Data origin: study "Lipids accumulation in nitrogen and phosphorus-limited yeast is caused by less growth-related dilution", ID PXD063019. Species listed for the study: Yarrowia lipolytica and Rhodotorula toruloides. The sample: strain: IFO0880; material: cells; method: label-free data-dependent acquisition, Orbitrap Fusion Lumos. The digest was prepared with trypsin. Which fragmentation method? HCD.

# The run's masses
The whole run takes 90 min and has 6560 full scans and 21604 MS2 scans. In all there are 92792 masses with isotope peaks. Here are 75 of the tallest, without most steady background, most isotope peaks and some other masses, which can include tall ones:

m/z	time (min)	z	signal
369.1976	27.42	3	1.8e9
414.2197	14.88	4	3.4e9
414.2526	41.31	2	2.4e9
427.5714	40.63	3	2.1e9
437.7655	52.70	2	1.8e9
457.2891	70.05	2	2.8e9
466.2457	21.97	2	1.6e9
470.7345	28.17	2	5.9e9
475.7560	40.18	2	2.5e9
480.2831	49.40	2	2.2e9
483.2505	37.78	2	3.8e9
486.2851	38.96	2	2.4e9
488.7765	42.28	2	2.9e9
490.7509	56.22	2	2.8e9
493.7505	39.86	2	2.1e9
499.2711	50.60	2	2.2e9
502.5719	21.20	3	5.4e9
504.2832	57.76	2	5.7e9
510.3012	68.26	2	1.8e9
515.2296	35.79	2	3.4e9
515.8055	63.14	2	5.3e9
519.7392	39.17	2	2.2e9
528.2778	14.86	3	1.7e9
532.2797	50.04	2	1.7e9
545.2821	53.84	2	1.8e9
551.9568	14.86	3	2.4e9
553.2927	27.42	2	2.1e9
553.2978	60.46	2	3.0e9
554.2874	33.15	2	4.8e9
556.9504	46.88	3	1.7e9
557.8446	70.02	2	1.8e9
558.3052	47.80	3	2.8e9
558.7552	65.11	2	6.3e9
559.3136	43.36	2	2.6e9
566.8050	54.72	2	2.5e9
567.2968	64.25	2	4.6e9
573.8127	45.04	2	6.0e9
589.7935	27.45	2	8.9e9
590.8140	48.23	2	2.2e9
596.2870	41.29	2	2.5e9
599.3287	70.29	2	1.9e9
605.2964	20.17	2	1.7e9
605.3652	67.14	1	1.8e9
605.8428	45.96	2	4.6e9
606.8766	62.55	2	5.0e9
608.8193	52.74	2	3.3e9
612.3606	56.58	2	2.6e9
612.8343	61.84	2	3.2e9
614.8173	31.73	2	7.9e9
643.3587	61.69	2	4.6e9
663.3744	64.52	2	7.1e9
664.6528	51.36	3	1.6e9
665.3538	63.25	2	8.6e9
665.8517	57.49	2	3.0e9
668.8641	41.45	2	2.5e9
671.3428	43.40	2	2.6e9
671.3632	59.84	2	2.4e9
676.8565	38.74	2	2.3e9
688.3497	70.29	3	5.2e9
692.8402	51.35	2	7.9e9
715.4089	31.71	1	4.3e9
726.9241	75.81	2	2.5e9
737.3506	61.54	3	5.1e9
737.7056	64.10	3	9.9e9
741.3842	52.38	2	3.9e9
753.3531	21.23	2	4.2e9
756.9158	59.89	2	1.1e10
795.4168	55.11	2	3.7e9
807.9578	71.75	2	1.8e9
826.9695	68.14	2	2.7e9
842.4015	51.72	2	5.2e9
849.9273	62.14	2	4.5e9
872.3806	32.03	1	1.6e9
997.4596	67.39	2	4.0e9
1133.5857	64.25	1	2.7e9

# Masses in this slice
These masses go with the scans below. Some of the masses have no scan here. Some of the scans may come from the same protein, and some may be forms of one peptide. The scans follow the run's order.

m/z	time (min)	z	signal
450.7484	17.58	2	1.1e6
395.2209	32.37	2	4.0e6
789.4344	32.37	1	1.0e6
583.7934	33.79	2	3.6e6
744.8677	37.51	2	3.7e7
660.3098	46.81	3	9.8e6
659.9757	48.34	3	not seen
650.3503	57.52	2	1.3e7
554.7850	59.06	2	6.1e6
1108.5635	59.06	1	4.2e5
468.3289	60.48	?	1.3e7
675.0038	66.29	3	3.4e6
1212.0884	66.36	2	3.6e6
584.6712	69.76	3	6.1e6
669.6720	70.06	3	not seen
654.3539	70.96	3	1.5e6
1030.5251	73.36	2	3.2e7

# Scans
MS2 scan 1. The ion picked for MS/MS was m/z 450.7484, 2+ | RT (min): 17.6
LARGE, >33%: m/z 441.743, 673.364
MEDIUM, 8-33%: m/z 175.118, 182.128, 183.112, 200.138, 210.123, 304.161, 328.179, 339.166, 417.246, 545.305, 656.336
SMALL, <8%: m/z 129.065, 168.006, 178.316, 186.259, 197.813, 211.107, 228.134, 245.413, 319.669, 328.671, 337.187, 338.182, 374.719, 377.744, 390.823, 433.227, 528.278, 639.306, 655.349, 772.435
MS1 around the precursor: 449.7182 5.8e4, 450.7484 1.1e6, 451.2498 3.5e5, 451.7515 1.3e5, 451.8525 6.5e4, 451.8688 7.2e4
Peak assignments: y1 at 175.118, a2 at 200.138, b2-H2O at 210.123, b2-NH3 at 211.107, b2 at 228.134, y2 at 304.161, y5-H2O^2+ at 328.179, y5-NH3^2+ at 328.671, y5^2+ at 337.187, b3-H2O at 338.182, b3-NH3 at 339.166, y3 at 417.246, precursor-H2O^2+ at 441.743, y4-NH3 at 528.278, y4 at 545.305, y5-H2O at 655.349, y5-NH3 at 656.336, y5 at 673.364, y6 at 772.435
Shortlist:
  QVQQLER (very strong, 99%)
From: DNA replication licensing factor MCM5 (AAT19DRAFT_9972, A0A2T0A1G8)

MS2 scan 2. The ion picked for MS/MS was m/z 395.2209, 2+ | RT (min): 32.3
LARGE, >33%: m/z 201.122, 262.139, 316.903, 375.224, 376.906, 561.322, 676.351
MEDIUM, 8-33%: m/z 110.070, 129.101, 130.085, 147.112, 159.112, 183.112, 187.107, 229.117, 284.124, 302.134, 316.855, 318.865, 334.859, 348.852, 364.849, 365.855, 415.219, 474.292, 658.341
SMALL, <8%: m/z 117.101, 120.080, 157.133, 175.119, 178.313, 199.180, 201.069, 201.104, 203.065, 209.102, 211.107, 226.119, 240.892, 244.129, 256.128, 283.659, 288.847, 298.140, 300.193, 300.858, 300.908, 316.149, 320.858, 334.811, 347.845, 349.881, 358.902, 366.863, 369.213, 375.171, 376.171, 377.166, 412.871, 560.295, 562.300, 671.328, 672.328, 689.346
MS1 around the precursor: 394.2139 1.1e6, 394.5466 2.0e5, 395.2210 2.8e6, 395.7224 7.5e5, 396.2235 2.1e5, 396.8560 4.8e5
Peak assignments: y1-H2O at 129.101, y1-NH3 at 130.085, y1 at 147.112, int. SV-CO at 159.112, int. SV at 187.107, a2 at 201.122, int. DS at 203.065, b2-H2O at 211.107, b2 at 229.117, y2-H2O at 244.129, y2 at 262.139, int. DSV-H2O at 284.124, b3-H2O at 298.140, int. SVL at 300.193, int. DSV at 302.134, b3 at 316.149, y3 at 375.224, b4 at 415.219, y4 at 474.292, y5 at 561.322, y6-H2O at 658.341, y6 at 676.351
Shortlist:
  LDSVLDK (strong, 95%)
From: BY PROTMAP: gi|472588286|gb|EMS25758.1| nucleoporin Pom152 [Rhodosporidium toruloides NP11] gi|647396073|emb|CDR38095.1| RHTO0S03e03422g1_1 [Rhodosporidium toruloides] (FGENESH: predicted gene_8.175, A0A0K3CFG7)

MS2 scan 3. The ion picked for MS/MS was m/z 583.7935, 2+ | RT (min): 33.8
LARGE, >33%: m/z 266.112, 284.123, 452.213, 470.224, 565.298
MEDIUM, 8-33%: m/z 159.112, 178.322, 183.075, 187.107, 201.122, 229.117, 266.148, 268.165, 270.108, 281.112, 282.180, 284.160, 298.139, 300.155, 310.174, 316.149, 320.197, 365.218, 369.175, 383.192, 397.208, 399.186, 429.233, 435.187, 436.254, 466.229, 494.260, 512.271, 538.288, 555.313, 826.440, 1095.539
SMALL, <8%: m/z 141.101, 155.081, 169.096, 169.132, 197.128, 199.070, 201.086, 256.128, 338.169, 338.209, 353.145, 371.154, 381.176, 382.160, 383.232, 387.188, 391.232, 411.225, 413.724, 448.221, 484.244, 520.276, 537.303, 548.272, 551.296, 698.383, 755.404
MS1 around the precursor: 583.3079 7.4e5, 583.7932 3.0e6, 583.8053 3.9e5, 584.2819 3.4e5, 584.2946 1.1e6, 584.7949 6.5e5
Peak assignments: nothing assigned
Shortlist: no reliable match

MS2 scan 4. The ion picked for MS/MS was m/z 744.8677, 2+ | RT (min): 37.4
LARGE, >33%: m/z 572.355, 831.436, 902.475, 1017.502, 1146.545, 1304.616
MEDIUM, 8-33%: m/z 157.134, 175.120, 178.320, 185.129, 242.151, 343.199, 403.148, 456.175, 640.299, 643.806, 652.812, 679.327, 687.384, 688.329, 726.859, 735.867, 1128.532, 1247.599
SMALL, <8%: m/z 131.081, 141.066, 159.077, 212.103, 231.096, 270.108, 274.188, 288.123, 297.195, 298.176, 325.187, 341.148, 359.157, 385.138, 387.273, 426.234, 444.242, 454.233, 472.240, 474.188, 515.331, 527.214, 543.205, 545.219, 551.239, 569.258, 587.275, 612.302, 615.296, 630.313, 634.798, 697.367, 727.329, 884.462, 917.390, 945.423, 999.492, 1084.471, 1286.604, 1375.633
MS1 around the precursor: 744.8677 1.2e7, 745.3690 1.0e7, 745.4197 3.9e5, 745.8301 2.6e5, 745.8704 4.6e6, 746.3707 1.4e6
Peak assignments: int. GT-CO at 131.081, int. GT-H2O at 141.066, a2 at 157.134, int. GT at 159.077, y1 at 175.120, b2 at 185.129, b3 at 242.151, int. GTE-H2O at 270.108, y2 at 274.188, int. GTE at 288.123, b4-H2O at 325.187, b4 at 343.199, int. AGTE at 359.157, y3 at 387.273, int. GTED at 403.148, b5-H2O at 454.233, b5 at 472.240, y5 at 515.331, b6-H2O at 569.258, y6 at 572.355, b6 at 587.275, y13-H2O^2+ at 615.296, b7-H2O at 640.299, y14-H2O^2+ at 643.806, y14^2+ at 652.812, y15-H2O^2+ at 679.327, y7 at 687.384, y15^2+ at 688.329, b8-H2O at 727.329, precursor-H2O^2+ at 735.867, y9 at 831.436, y10-H2O at 884.462, y10 at 902.475, b10 at 917.390, y11-H2O at 999.492, y11 at 1017.502, b13-H2O at 1084.471, y12-H2O at 1128.532, y12 at 1146.545, y13 at 1247.599, y14-H2O at 1286.604, y14 at 1304.616
Shortlist:
  LAGTEDASGDGGALVR (very strong, 99%)
From: BY PROTMAP: gi|472581523|gb|EMS19257.1| glycosyltransferase family 31 protein [Rhodosporidium toruloides NP11] gi|647397024|emb|CDR39791.1| RHTO0S04e09538g1_1 [Rhodosporidium toruloides] (FGENESH: predicted gene_1.388, A0A0K3C773)

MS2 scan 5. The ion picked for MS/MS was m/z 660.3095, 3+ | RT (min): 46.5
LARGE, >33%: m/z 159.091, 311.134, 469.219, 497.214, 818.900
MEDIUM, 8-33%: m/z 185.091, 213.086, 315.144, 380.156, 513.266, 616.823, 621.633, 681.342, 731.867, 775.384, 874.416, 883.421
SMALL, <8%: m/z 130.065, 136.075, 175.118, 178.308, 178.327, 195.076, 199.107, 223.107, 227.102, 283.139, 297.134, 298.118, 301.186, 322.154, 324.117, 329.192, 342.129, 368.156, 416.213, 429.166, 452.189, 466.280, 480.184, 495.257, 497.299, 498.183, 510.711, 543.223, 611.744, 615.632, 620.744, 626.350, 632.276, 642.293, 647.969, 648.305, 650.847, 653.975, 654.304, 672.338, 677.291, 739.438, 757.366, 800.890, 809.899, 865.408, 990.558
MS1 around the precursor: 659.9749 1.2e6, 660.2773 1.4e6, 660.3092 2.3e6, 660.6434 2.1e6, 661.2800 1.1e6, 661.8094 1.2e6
Peak assignments: immonium Y at 136.075, y1 at 175.118, a2 at 185.091, b2-H2O at 195.076, b2 at 213.086, b3-H2O at 324.117, b3 at 342.129, b4 at 429.166, y8-NH3^2+ at 495.257, b5-H2O at 498.183, y10^2+ at 616.823, y16^3+ at 621.633, precursor-H2O^3+ at 653.975, precursor-NH3^3+ at 654.304, y11-H2O^2+ at 672.338, y11^2+ at 681.342, y12^2+ at 731.867, y13^2+ at 775.384, y14-H2O^2+ at 809.899, y14^2+ at 818.900, y15-H2O^2+ at 874.416, y15^2+ at 883.421
Shortlist:
  DPESSTEPEQIAEAYRR with an M+1 precursor (strong, 90%)
From: DNA ligase (FGENESH: predicted gene_15.148, A0A0K3CUP6)

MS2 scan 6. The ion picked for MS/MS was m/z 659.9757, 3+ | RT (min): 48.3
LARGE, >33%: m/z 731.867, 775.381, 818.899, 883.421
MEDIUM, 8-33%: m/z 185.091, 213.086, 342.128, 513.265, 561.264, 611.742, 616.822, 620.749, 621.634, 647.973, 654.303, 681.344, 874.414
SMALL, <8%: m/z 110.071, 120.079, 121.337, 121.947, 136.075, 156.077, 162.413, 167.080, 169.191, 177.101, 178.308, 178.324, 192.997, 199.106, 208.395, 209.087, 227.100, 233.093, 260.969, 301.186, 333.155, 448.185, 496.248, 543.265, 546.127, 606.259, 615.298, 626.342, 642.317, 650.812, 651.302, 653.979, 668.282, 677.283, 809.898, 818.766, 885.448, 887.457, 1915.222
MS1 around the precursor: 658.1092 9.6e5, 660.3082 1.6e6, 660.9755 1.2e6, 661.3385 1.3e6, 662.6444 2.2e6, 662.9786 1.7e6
Peak assignments: immonium Y at 136.075, a2 at 185.091, int. PE-CO at 199.106, b2 at 213.086, int. PE at 227.100, b3 at 342.128, y10^2+ at 616.822, y16^3+ at 621.634, precursor-H2O^3+ at 653.979, precursor-NH3^3+ at 654.303, y11^2+ at 681.344, y12^2+ at 731.867, y13^2+ at 775.381, y14-H2O^2+ at 809.898, y14^2+ at 818.899, y15-H2O^2+ at 874.414, y15^2+ at 883.421
Shortlist:
  DPESSTEPEQIAEAYRR (strong, 90%)
From: DNA ligase (FGENESH: predicted gene_15.148, A0A0K3CUP6)

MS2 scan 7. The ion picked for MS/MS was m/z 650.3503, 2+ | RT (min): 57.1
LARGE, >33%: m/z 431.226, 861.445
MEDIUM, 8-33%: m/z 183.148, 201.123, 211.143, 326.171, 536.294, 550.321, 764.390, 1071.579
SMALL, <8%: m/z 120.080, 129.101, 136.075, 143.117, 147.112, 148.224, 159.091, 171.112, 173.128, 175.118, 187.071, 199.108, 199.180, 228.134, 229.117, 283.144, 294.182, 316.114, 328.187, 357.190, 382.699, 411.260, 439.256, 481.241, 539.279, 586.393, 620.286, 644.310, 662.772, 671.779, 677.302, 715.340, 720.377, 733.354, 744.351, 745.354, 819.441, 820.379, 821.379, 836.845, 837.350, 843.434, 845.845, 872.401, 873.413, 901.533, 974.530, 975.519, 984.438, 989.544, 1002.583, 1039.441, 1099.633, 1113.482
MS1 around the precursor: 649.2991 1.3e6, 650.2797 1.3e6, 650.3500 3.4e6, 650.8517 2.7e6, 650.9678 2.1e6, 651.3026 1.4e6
Peak assignments: y1-H2O at 129.101, immonium Y at 136.075, y1 at 147.112, int. LP-CO at 183.148, a2 at 201.123, int. LP at 211.143, b2 at 229.117, b3 at 326.171, y7^2+ at 382.699, a4 at 411.260, y8^2+ at 431.226, b4 at 439.256, int. PPQAS at 481.241, y10^2+ at 536.294, y5 at 539.279, y7 at 764.390, y8-H2O at 843.434, y8 at 861.445, y9 at 974.530, y10 at 1071.579
Shortlist:
  DLPLPPQASYAK (very strong, 99%)
From: BY PROTMAP: gi|472588286|gb|EMS25758.1| nucleoporin Pom152 [Rhodosporidium toruloides NP11] gi|647396073|emb|CDR38095.1| RHTO0S03e03422g1_1 [Rhodosporidium toruloides] (FGENESH: predicted gene_8.175, A0A0K3CFG7)

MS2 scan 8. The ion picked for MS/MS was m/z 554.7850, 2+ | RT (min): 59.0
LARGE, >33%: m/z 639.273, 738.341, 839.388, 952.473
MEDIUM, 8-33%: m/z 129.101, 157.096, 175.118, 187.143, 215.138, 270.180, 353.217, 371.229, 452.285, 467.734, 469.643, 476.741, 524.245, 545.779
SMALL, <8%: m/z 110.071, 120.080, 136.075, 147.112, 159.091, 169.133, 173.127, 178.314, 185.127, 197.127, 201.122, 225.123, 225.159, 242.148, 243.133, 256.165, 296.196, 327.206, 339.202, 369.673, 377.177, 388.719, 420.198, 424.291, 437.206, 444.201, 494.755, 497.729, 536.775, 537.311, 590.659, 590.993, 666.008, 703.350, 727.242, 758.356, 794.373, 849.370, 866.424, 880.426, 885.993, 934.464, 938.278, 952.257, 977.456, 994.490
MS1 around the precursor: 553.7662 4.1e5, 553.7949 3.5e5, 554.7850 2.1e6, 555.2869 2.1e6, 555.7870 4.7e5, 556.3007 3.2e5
Peak assignments: immonium F at 120.080, a2 at 129.101, b2 at 157.096, int. TV-CO at 173.127, y1 at 175.118, int. LT-CO at 187.143, int. LT-H2O at 197.127, int. TV at 201.122, int. LT at 215.138, b3 at 270.180, b4-H2O at 353.217, y6^2+ at 369.673, b4 at 371.229, y3 at 377.177, y7^2+ at 420.198, b5-H2O at 452.285, y8-H2O^2+ at 467.734, y8^2+ at 476.741, y4 at 524.245, precursor-H2O^2+ at 545.779, y5 at 639.273, y6 at 738.341, y7 at 839.388, y8 at 952.473
Shortlist:
  GVLTVDFSDR (very strong, 99%)
From: NAD(P)-binding protein (AAT19DRAFT_13774, A0A2T0A9T5)

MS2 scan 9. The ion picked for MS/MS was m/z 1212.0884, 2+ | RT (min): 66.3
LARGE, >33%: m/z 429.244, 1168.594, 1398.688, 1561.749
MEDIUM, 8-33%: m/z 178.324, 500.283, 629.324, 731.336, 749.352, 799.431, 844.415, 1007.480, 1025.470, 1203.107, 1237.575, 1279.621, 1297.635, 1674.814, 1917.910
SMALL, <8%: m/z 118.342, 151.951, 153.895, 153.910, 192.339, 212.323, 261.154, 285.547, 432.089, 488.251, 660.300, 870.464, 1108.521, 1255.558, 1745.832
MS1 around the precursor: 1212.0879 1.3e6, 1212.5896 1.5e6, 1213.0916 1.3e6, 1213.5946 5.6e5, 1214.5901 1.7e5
Peak assignments: y3 at 261.154, y5 at 429.244, b5-H2O at 488.251, y6 at 500.283, y7 at 629.324, b7-H2O at 660.300, b8-H2O at 731.336, b8 at 749.352, y9 at 799.431, b9-H2O at 844.415, y10 at 870.464, b10-H2O at 1007.480, b11-H2O at 1108.521, y13 at 1168.594, b12-H2O at 1237.575, y14-H2O at 1279.621, y14 at 1297.635, y15 at 1398.688, y16 at 1561.749, y17 at 1674.814, y20 at 1917.910
Shortlist:
  TFTGVGDALYTEPNSAGLEAPAGGK (very strong, 99%)
From: BY PROTMAP: gi|472588286|gb|EMS25758.1| nucleoporin Pom152 [Rhodosporidium toruloides NP11] gi|647396073|emb|CDR38095.1| RHTO0S03e03422g1_1 [Rhodosporidium toruloides] (FGENESH: predicted gene_8.175, A0A0K3CFG7)

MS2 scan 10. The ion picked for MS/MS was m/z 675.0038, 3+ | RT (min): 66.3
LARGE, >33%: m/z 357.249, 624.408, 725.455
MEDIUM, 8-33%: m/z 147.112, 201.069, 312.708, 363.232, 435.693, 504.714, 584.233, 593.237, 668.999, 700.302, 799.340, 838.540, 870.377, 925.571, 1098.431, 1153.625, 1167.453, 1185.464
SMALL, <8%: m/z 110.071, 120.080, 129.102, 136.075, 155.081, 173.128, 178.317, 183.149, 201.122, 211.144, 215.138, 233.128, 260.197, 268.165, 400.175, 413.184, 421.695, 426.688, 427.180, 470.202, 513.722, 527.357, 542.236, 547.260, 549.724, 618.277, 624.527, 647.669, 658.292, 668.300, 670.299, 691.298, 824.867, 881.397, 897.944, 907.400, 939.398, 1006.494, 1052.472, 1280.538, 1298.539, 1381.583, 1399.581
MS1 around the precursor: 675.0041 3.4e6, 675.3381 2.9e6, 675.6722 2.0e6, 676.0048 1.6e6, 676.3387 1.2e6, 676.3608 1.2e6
Peak assignments: immonium H at 110.071, y1-H2O at 129.102, y1 at 147.112, int. PG at 155.081, int. SL-CO at 173.128, int. IP-CO at 183.149, int. SL at 201.122, int. IP at 211.144, int. LT at 215.138, y2 at 260.197, int. PGI at 268.165, y6^2+ at 312.708, y3 at 357.249, y7^2+ at 363.232, b7^2+ at 400.175, b8-H2O^2+ at 426.688, b8-NH3^2+ at 427.180, b8^2+ at 435.693, y5 at 527.357, b5 at 542.236, b9^2+ at 549.724, b10-H2O^2+ at 584.233, b10^2+ at 593.237, y6 at 624.408, precursor-H2O^3+ at 668.999, b6 at 670.299, b12-H2O^2+ at 691.298, b12^2+ at 700.302, y7 at 725.455, b7 at 799.340, b15-H2O^2+ at 824.867, y8 at 838.540, b8 at 870.377, y9 at 925.571, b9 at 1098.431, y10 at 1153.625, b10-H2O at 1167.453, b10 at 1185.464, b11-H2O at 1280.538, b11 at 1298.539, b12-H2O at 1381.583
Shortlist:
  GM(ox)SHLQEAC(nem)SLTPGIPLK (moderate, 70%)
  GMSH(ox)LQEAC(nem)SLTPGIPLK (very weak, 25%)
Same sequence; the site is what is uncertain.
From: DNA ligase (FGENESH: predicted gene_15.148, A0A0K3CUP6)

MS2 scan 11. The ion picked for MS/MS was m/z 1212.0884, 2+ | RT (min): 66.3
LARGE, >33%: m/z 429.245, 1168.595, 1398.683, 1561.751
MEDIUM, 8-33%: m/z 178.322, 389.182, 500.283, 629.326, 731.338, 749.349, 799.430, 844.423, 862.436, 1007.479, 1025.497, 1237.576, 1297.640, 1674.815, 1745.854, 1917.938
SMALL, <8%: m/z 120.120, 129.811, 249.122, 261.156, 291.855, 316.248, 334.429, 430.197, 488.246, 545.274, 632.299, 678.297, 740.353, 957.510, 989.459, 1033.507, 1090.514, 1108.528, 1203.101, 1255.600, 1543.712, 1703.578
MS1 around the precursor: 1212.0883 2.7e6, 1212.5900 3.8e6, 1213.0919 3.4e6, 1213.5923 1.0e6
Same precursor as scan 9 and at about the same time. The peaks in common include that scan's y7, y9, y13, y14, y15, y16, y17 and y20.
Peak assignments: b2 at 249.122, y3 at 261.156, b4-H2O at 389.182, y5 at 429.245, b5-H2O at 488.246, y6 at 500.283, b6-H2O at 545.274, y7 at 629.326, b8-H2O at 731.338, b8 at 749.349, y9 at 799.430, b9-H2O at 844.423, b9 at 862.436, y11 at 957.510, b10-H2O at 1007.479, b10 at 1025.497, b11-H2O at 1108.528, y13 at 1168.595, precursor-H2O^2+ at 1203.101, b12-H2O at 1237.576, b12 at 1255.600, y14 at 1297.640, y15 at 1398.683, y16 at 1561.751, y17 at 1674.815, y18 at 1745.854, y20 at 1917.938
Shortlist:
  TFTGVGDALYTEPNSAGLEAPAGGK (very strong, 99%)
From: BY PROTMAP: gi|472588286|gb|EMS25758.1| nucleoporin Pom152 [Rhodosporidium toruloides NP11] gi|647396073|emb|CDR38095.1| RHTO0S03e03422g1_1 [Rhodosporidium toruloides] (FGENESH: predicted gene_8.175, A0A0K3CFG7)

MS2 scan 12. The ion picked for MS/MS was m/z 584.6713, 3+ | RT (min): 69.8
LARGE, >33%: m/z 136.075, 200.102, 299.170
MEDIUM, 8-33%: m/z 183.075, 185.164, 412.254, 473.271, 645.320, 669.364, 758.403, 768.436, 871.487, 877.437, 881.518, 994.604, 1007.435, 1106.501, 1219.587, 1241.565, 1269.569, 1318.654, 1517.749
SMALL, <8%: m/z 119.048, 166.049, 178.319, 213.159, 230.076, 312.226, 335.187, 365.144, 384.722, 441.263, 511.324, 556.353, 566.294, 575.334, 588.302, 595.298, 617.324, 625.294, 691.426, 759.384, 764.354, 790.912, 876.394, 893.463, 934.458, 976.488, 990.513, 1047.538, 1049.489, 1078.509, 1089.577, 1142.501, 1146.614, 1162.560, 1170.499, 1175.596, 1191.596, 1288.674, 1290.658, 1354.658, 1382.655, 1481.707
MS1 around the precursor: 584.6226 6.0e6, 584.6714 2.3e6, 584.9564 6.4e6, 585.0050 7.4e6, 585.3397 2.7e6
Peak assignments: b6^2+ at 335.187, b7^2+ at 384.722, b8^2+ at 441.263, y5 at 473.271, y6 at 588.302, y7 at 645.320, b6 at 669.364, y8 at 758.403, b7 at 768.436, y9 at 871.487, b8 at 881.518, b9 at 994.604
Shortlist:
  LRGDINVLLLGDPGTAK (weak, 45%)
  IRGDINVLLLGDPGTAK (weak, 45%)
Mass alone cannot separate the I and L versions.
From: DNA replication licensing factor MCM5 (AAT19DRAFT_9972, A0A2T0A1G8)

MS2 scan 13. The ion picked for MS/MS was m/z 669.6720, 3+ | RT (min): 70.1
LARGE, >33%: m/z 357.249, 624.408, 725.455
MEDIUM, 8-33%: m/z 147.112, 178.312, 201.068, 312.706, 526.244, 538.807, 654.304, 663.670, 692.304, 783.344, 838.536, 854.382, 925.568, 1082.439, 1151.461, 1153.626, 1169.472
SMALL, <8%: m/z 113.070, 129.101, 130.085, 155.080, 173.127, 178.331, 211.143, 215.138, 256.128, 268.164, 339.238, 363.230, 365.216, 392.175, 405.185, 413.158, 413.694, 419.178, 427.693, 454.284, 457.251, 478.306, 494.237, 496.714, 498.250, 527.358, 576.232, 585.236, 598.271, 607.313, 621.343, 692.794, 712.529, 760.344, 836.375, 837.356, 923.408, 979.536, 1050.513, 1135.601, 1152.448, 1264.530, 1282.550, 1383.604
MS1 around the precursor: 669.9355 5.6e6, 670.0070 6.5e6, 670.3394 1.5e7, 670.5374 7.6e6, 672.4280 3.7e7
Peak assignments: y1-H2O at 129.101, y1-NH3 at 130.085, y1 at 147.112, int. PG at 155.080, int. IP at 211.143, int. LT at 215.138, int. TPG at 256.128, int. PGI at 268.164, y6^2+ at 312.706, y3-H2O at 339.238, y3 at 357.249, y7^2+ at 363.230, int. PGIP at 365.216, b7^2+ at 392.175, b4 at 413.158, b8-NH3^2+ at 419.178, b8^2+ at 427.693, y9-H2O^2+ at 454.284, a5 at 498.250, b5 at 526.244, y5 at 527.358, b10-H2O^2+ at 576.232, b10^2+ at 585.236, y6 at 624.408, b6 at 654.304, precursor-H2O^3+ at 663.670, b12^2+ at 692.304, y7 at 725.455, b14-H2O^2+ at 760.344, b7 at 783.344, b8-H2O at 836.375, b8-NH3 at 837.356, y8 at 838.536, b8 at 854.382, y9 at 925.568, b9 at 1082.439, y10-H2O at 1135.601, b10-H2O at 1151.461, b10-NH3 at 1152.448, y10 at 1153.626, b10 at 1169.472, b11-H2O at 1264.530, b11 at 1282.550, b12 at 1383.604
Shortlist:
  GMSHLQEAC(nem)SLTPGIPLK (very strong, 99%)
From: DNA ligase (FGENESH: predicted gene_15.148, A0A0K3CUP6)

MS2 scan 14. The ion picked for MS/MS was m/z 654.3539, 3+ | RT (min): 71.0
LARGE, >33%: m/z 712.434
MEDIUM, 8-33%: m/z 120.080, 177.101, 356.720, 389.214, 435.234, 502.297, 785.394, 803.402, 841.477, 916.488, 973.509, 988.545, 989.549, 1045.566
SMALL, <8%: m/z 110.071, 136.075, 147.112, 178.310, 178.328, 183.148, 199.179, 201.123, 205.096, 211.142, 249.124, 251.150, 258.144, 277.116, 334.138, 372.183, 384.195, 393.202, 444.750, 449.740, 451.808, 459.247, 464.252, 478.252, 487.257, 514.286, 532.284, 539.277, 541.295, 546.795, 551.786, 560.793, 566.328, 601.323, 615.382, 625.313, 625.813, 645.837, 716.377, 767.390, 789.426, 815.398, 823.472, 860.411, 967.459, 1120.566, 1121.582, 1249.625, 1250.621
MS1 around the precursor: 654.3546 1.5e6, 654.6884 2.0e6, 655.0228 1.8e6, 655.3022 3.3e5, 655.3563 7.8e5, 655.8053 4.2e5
Peak assignments: immonium H at 110.071, immonium F at 120.080, y1 at 147.112, int. GF-CO at 177.101, int. LP-CO at 183.148, int. SL at 201.123, int. GF at 205.096, int. LP at 211.142, int. FE-CO at 249.124, int. HL at 251.150, y2-NH3 at 258.144, int. FE at 277.116, int. GFE at 334.138, y7^2+ at 356.720, y4-NH3 at 372.183, y4 at 389.214, b8-H2O^2+ at 393.202, b4 at 435.234, b9-H2O^2+ at 449.740, b10-H2O^2+ at 478.252, b10^2+ at 487.257, y5 at 502.297, b5 at 532.284, int. PPSSLG at 539.277, b11-H2O^2+ at 551.786, b11^2+ at 560.793, int. PLIGGQ at 566.328, y6 at 615.382, b12^2+ at 625.313, b12^2+ 13C at 625.813, y7 at 712.434, b7 at 716.377, b8-H2O at 785.394, b8 at 803.402, y8-H2O at 823.472, y8 at 841.477, b9 at 916.488, b10 at 973.509, y9 at 988.545, y9 13C at 989.549, y10 at 1045.566, b12 at 1249.625, b12 13C at 1250.621
Shortlist:
  SPHLPPSSLGFEPLIGGQK (very strong, 99%)
From: BY PROTMAP: gi|472581523|gb|EMS19257.1| glycosyltransferase family 31 protein [Rhodosporidium toruloides NP11] gi|647397024|emb|CDR39791.1| RHTO0S04e09538g1_1 [Rhodosporidium toruloides] (FGENESH: predicted gene_1.388, A0A0K3C773)

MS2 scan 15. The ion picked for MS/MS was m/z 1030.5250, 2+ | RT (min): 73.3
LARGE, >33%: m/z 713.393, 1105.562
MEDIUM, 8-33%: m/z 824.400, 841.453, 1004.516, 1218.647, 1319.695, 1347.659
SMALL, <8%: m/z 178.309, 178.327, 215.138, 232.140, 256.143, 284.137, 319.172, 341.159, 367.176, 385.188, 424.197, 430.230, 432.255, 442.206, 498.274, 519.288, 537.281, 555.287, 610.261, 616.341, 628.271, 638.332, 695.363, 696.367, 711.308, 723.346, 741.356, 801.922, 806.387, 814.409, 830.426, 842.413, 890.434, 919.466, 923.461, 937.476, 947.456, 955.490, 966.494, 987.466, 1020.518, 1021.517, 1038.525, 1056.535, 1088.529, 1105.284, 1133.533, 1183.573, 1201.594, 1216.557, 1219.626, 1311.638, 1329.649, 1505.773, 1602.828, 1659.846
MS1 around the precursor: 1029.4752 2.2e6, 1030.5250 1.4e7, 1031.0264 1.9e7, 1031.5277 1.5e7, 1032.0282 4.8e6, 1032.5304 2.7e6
Peak assignments: b2 at 215.138, y2 at 232.140, int. PW-CO at 256.143, int. PW at 284.137, y3 at 319.172, int. GPW at 341.159, int. PWT-H2O at 367.176, int. PWT at 385.188, y4 at 432.255, int. GPWT at 442.206, int. PWTI at 498.274, y5 at 519.288, y6 at 616.341, y7-NH3 at 696.367, y7 at 713.393, b7-H2O at 723.346, b7 at 741.356, y14^2+ at 801.922, b8-H2O at 824.400, y15^2+ at 830.426, y8 at 841.453, y17^2+ at 923.461, b9-H2O at 937.476, b9 at 955.490, y9 at 1004.516, precursor-H2O^2+ at 1021.517, b10-H2O at 1038.525, b10 at 1056.535, y10-NH3 at 1088.529, y10 at 1105.562, b11-H2O at 1201.594, y11 at 1218.647, y12 at 1319.695, b12-H2O at 1329.649, b12 at 1347.659, y13 at 1505.773, y14 at 1602.828, y15 at 1659.846
Shortlist:
  LTGEGPWTITYQPPSISGR (very strong, 99%)
From: BY PROTMAP: gi|472588286|gb|EMS25758.1| nucleoporin Pom152 [Rhodosporidium toruloides NP11] gi|647396073|emb|CDR38095.1| RHTO0S03e03422g1_1 [Rhodosporidium toruloides] (FGENESH: predicted gene_8.175, A0A0K3CFG7)

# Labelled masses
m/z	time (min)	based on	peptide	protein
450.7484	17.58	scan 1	QVQQLER	DNA replication licensing factor MCM5 (A0A2T0A1G8)
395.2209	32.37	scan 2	LDSVLDK	BY PROTMAP: gi|472588286|gb|EMS25758.1| nucleoporin Pom152 [Rhodosporidium toruloides NP11] gi|647396073|emb|CDR38095.1| RHTO0S03e03422g1_1 [Rhodosporidium toruloides] (A0A0K3CFG7)
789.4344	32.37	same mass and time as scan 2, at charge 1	LDSVLDK	BY PROTMAP: gi|472588286|gb|EMS25758.1| nucleoporin Pom152 [Rhodosporidium toruloides NP11] gi|647396073|emb|CDR38095.1| RHTO0S03e03422g1_1 [Rhodosporidium toruloides] (A0A0K3CFG7)
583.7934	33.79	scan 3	no label	-
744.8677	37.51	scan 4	LAGTEDASGDGGALVR	BY PROTMAP: gi|472581523|gb|EMS19257.1| glycosyltransferase family 31 protein [Rhodosporidium toruloides NP11] gi|647397024|emb|CDR39791.1| RHTO0S04e09538g1_1 [Rhodosporidium toruloides] (A0A0K3C773)
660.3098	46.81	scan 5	DPESSTEPEQIAEAYRR with an M+1 precursor	DNA ligase (A0A0K3CUP6)
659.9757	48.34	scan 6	DPESSTEPEQIAEAYRR	DNA ligase (A0A0K3CUP6)
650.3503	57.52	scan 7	DLPLPPQASYAK	BY PROTMAP: gi|472588286|gb|EMS25758.1| nucleoporin Pom152 [Rhodosporidium toruloides NP11] gi|647396073|emb|CDR38095.1| RHTO0S03e03422g1_1 [Rhodosporidium toruloides] (A0A0K3CFG7)
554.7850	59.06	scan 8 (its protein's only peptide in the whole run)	GVLTVDFSDR	NAD(P)-binding protein (A0A2T0A9T5) (rests on one peptide)
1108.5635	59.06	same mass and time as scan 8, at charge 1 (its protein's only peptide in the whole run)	GVLTVDFSDR	NAD(P)-binding protein (A0A2T0A9T5) (rests on one peptide)
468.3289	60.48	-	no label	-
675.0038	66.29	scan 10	GM(ox)SHLQEAC(nem)SLTPGIPLK (site uncertain)	DNA ligase (A0A0K3CUP6)
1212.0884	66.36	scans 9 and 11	TFTGVGDALYTEPNSAGLEAPAGGK	BY PROTMAP: gi|472588286|gb|EMS25758.1| nucleoporin Pom152 [Rhodosporidium toruloides NP11] gi|647396073|emb|CDR38095.1| RHTO0S03e03422g1_1 [Rhodosporidium toruloides] (A0A0K3CFG7)
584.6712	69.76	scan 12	LRGDINVLLLGDPGTAK (I or L uncertain)	DNA replication licensing factor MCM5 (A0A2T0A1G8)
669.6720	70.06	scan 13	GMSHLQEAC(nem)SLTPGIPLK	DNA ligase (A0A0K3CUP6)
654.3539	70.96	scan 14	SPHLPPSSLGFEPLIGGQK	BY PROTMAP: gi|472581523|gb|EMS19257.1| glycosyltransferase family 31 protein [Rhodosporidium toruloides NP11] gi|647397024|emb|CDR39791.1| RHTO0S04e09538g1_1 [Rhodosporidium toruloides] (A0A0K3C773)
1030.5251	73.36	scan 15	LTGEGPWTITYQPPSISGR	BY PROTMAP: gi|472588286|gb|EMS25758.1| nucleoporin Pom152 [Rhodosporidium toruloides NP11] gi|647396073|emb|CDR38095.1| RHTO0S03e03422g1_1 [Rhodosporidium toruloides] (A0A0K3CFG7)

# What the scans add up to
- Scans 1 and 12: 2 peptides of DNA replication licensing factor MCM5 (AAT19DRAFT_9972, A0A2T0A1G8). These scans cover residues 378-394 and 599-605 of its 742 residues.
- Scans 2, 7, 9, 11 and 15: 4 peptides of BY PROTMAP: gi|472588286|gb|EMS25758.1| nucleoporin Pom152 [Rhodosporidium toruloides NP11] gi|647396073|emb|CDR38095.1| RHTO0S03e03422g1_1 [Rhodosporidium toruloides] (FGENESH: predicted gene_8.175, A0A0K3CFG7). These scans cover residues 313-319, 694-705, 843-861 and 996-1020 of its 1331 residues.
- Scans 4 and 14: 2 peptides of BY PROTMAP: gi|472581523|gb|EMS19257.1| glycosyltransferase family 31 protein [Rhodosporidium toruloides NP11] gi|647397024|emb|CDR39791.1| RHTO0S04e09538g1_1 [Rhodosporidium toruloides] (FGENESH: predicted gene_1.388, A0A0K3C773). These scans cover residues 14-32 and 139-154 of its 578 residues.
- Scans 5, 6, 10 and 13: 2 peptides of DNA ligase (FGENESH: predicted gene_15.148, A0A0K3CUP6). These scans cover residues 475-492 and 834-850 of its 872 residues.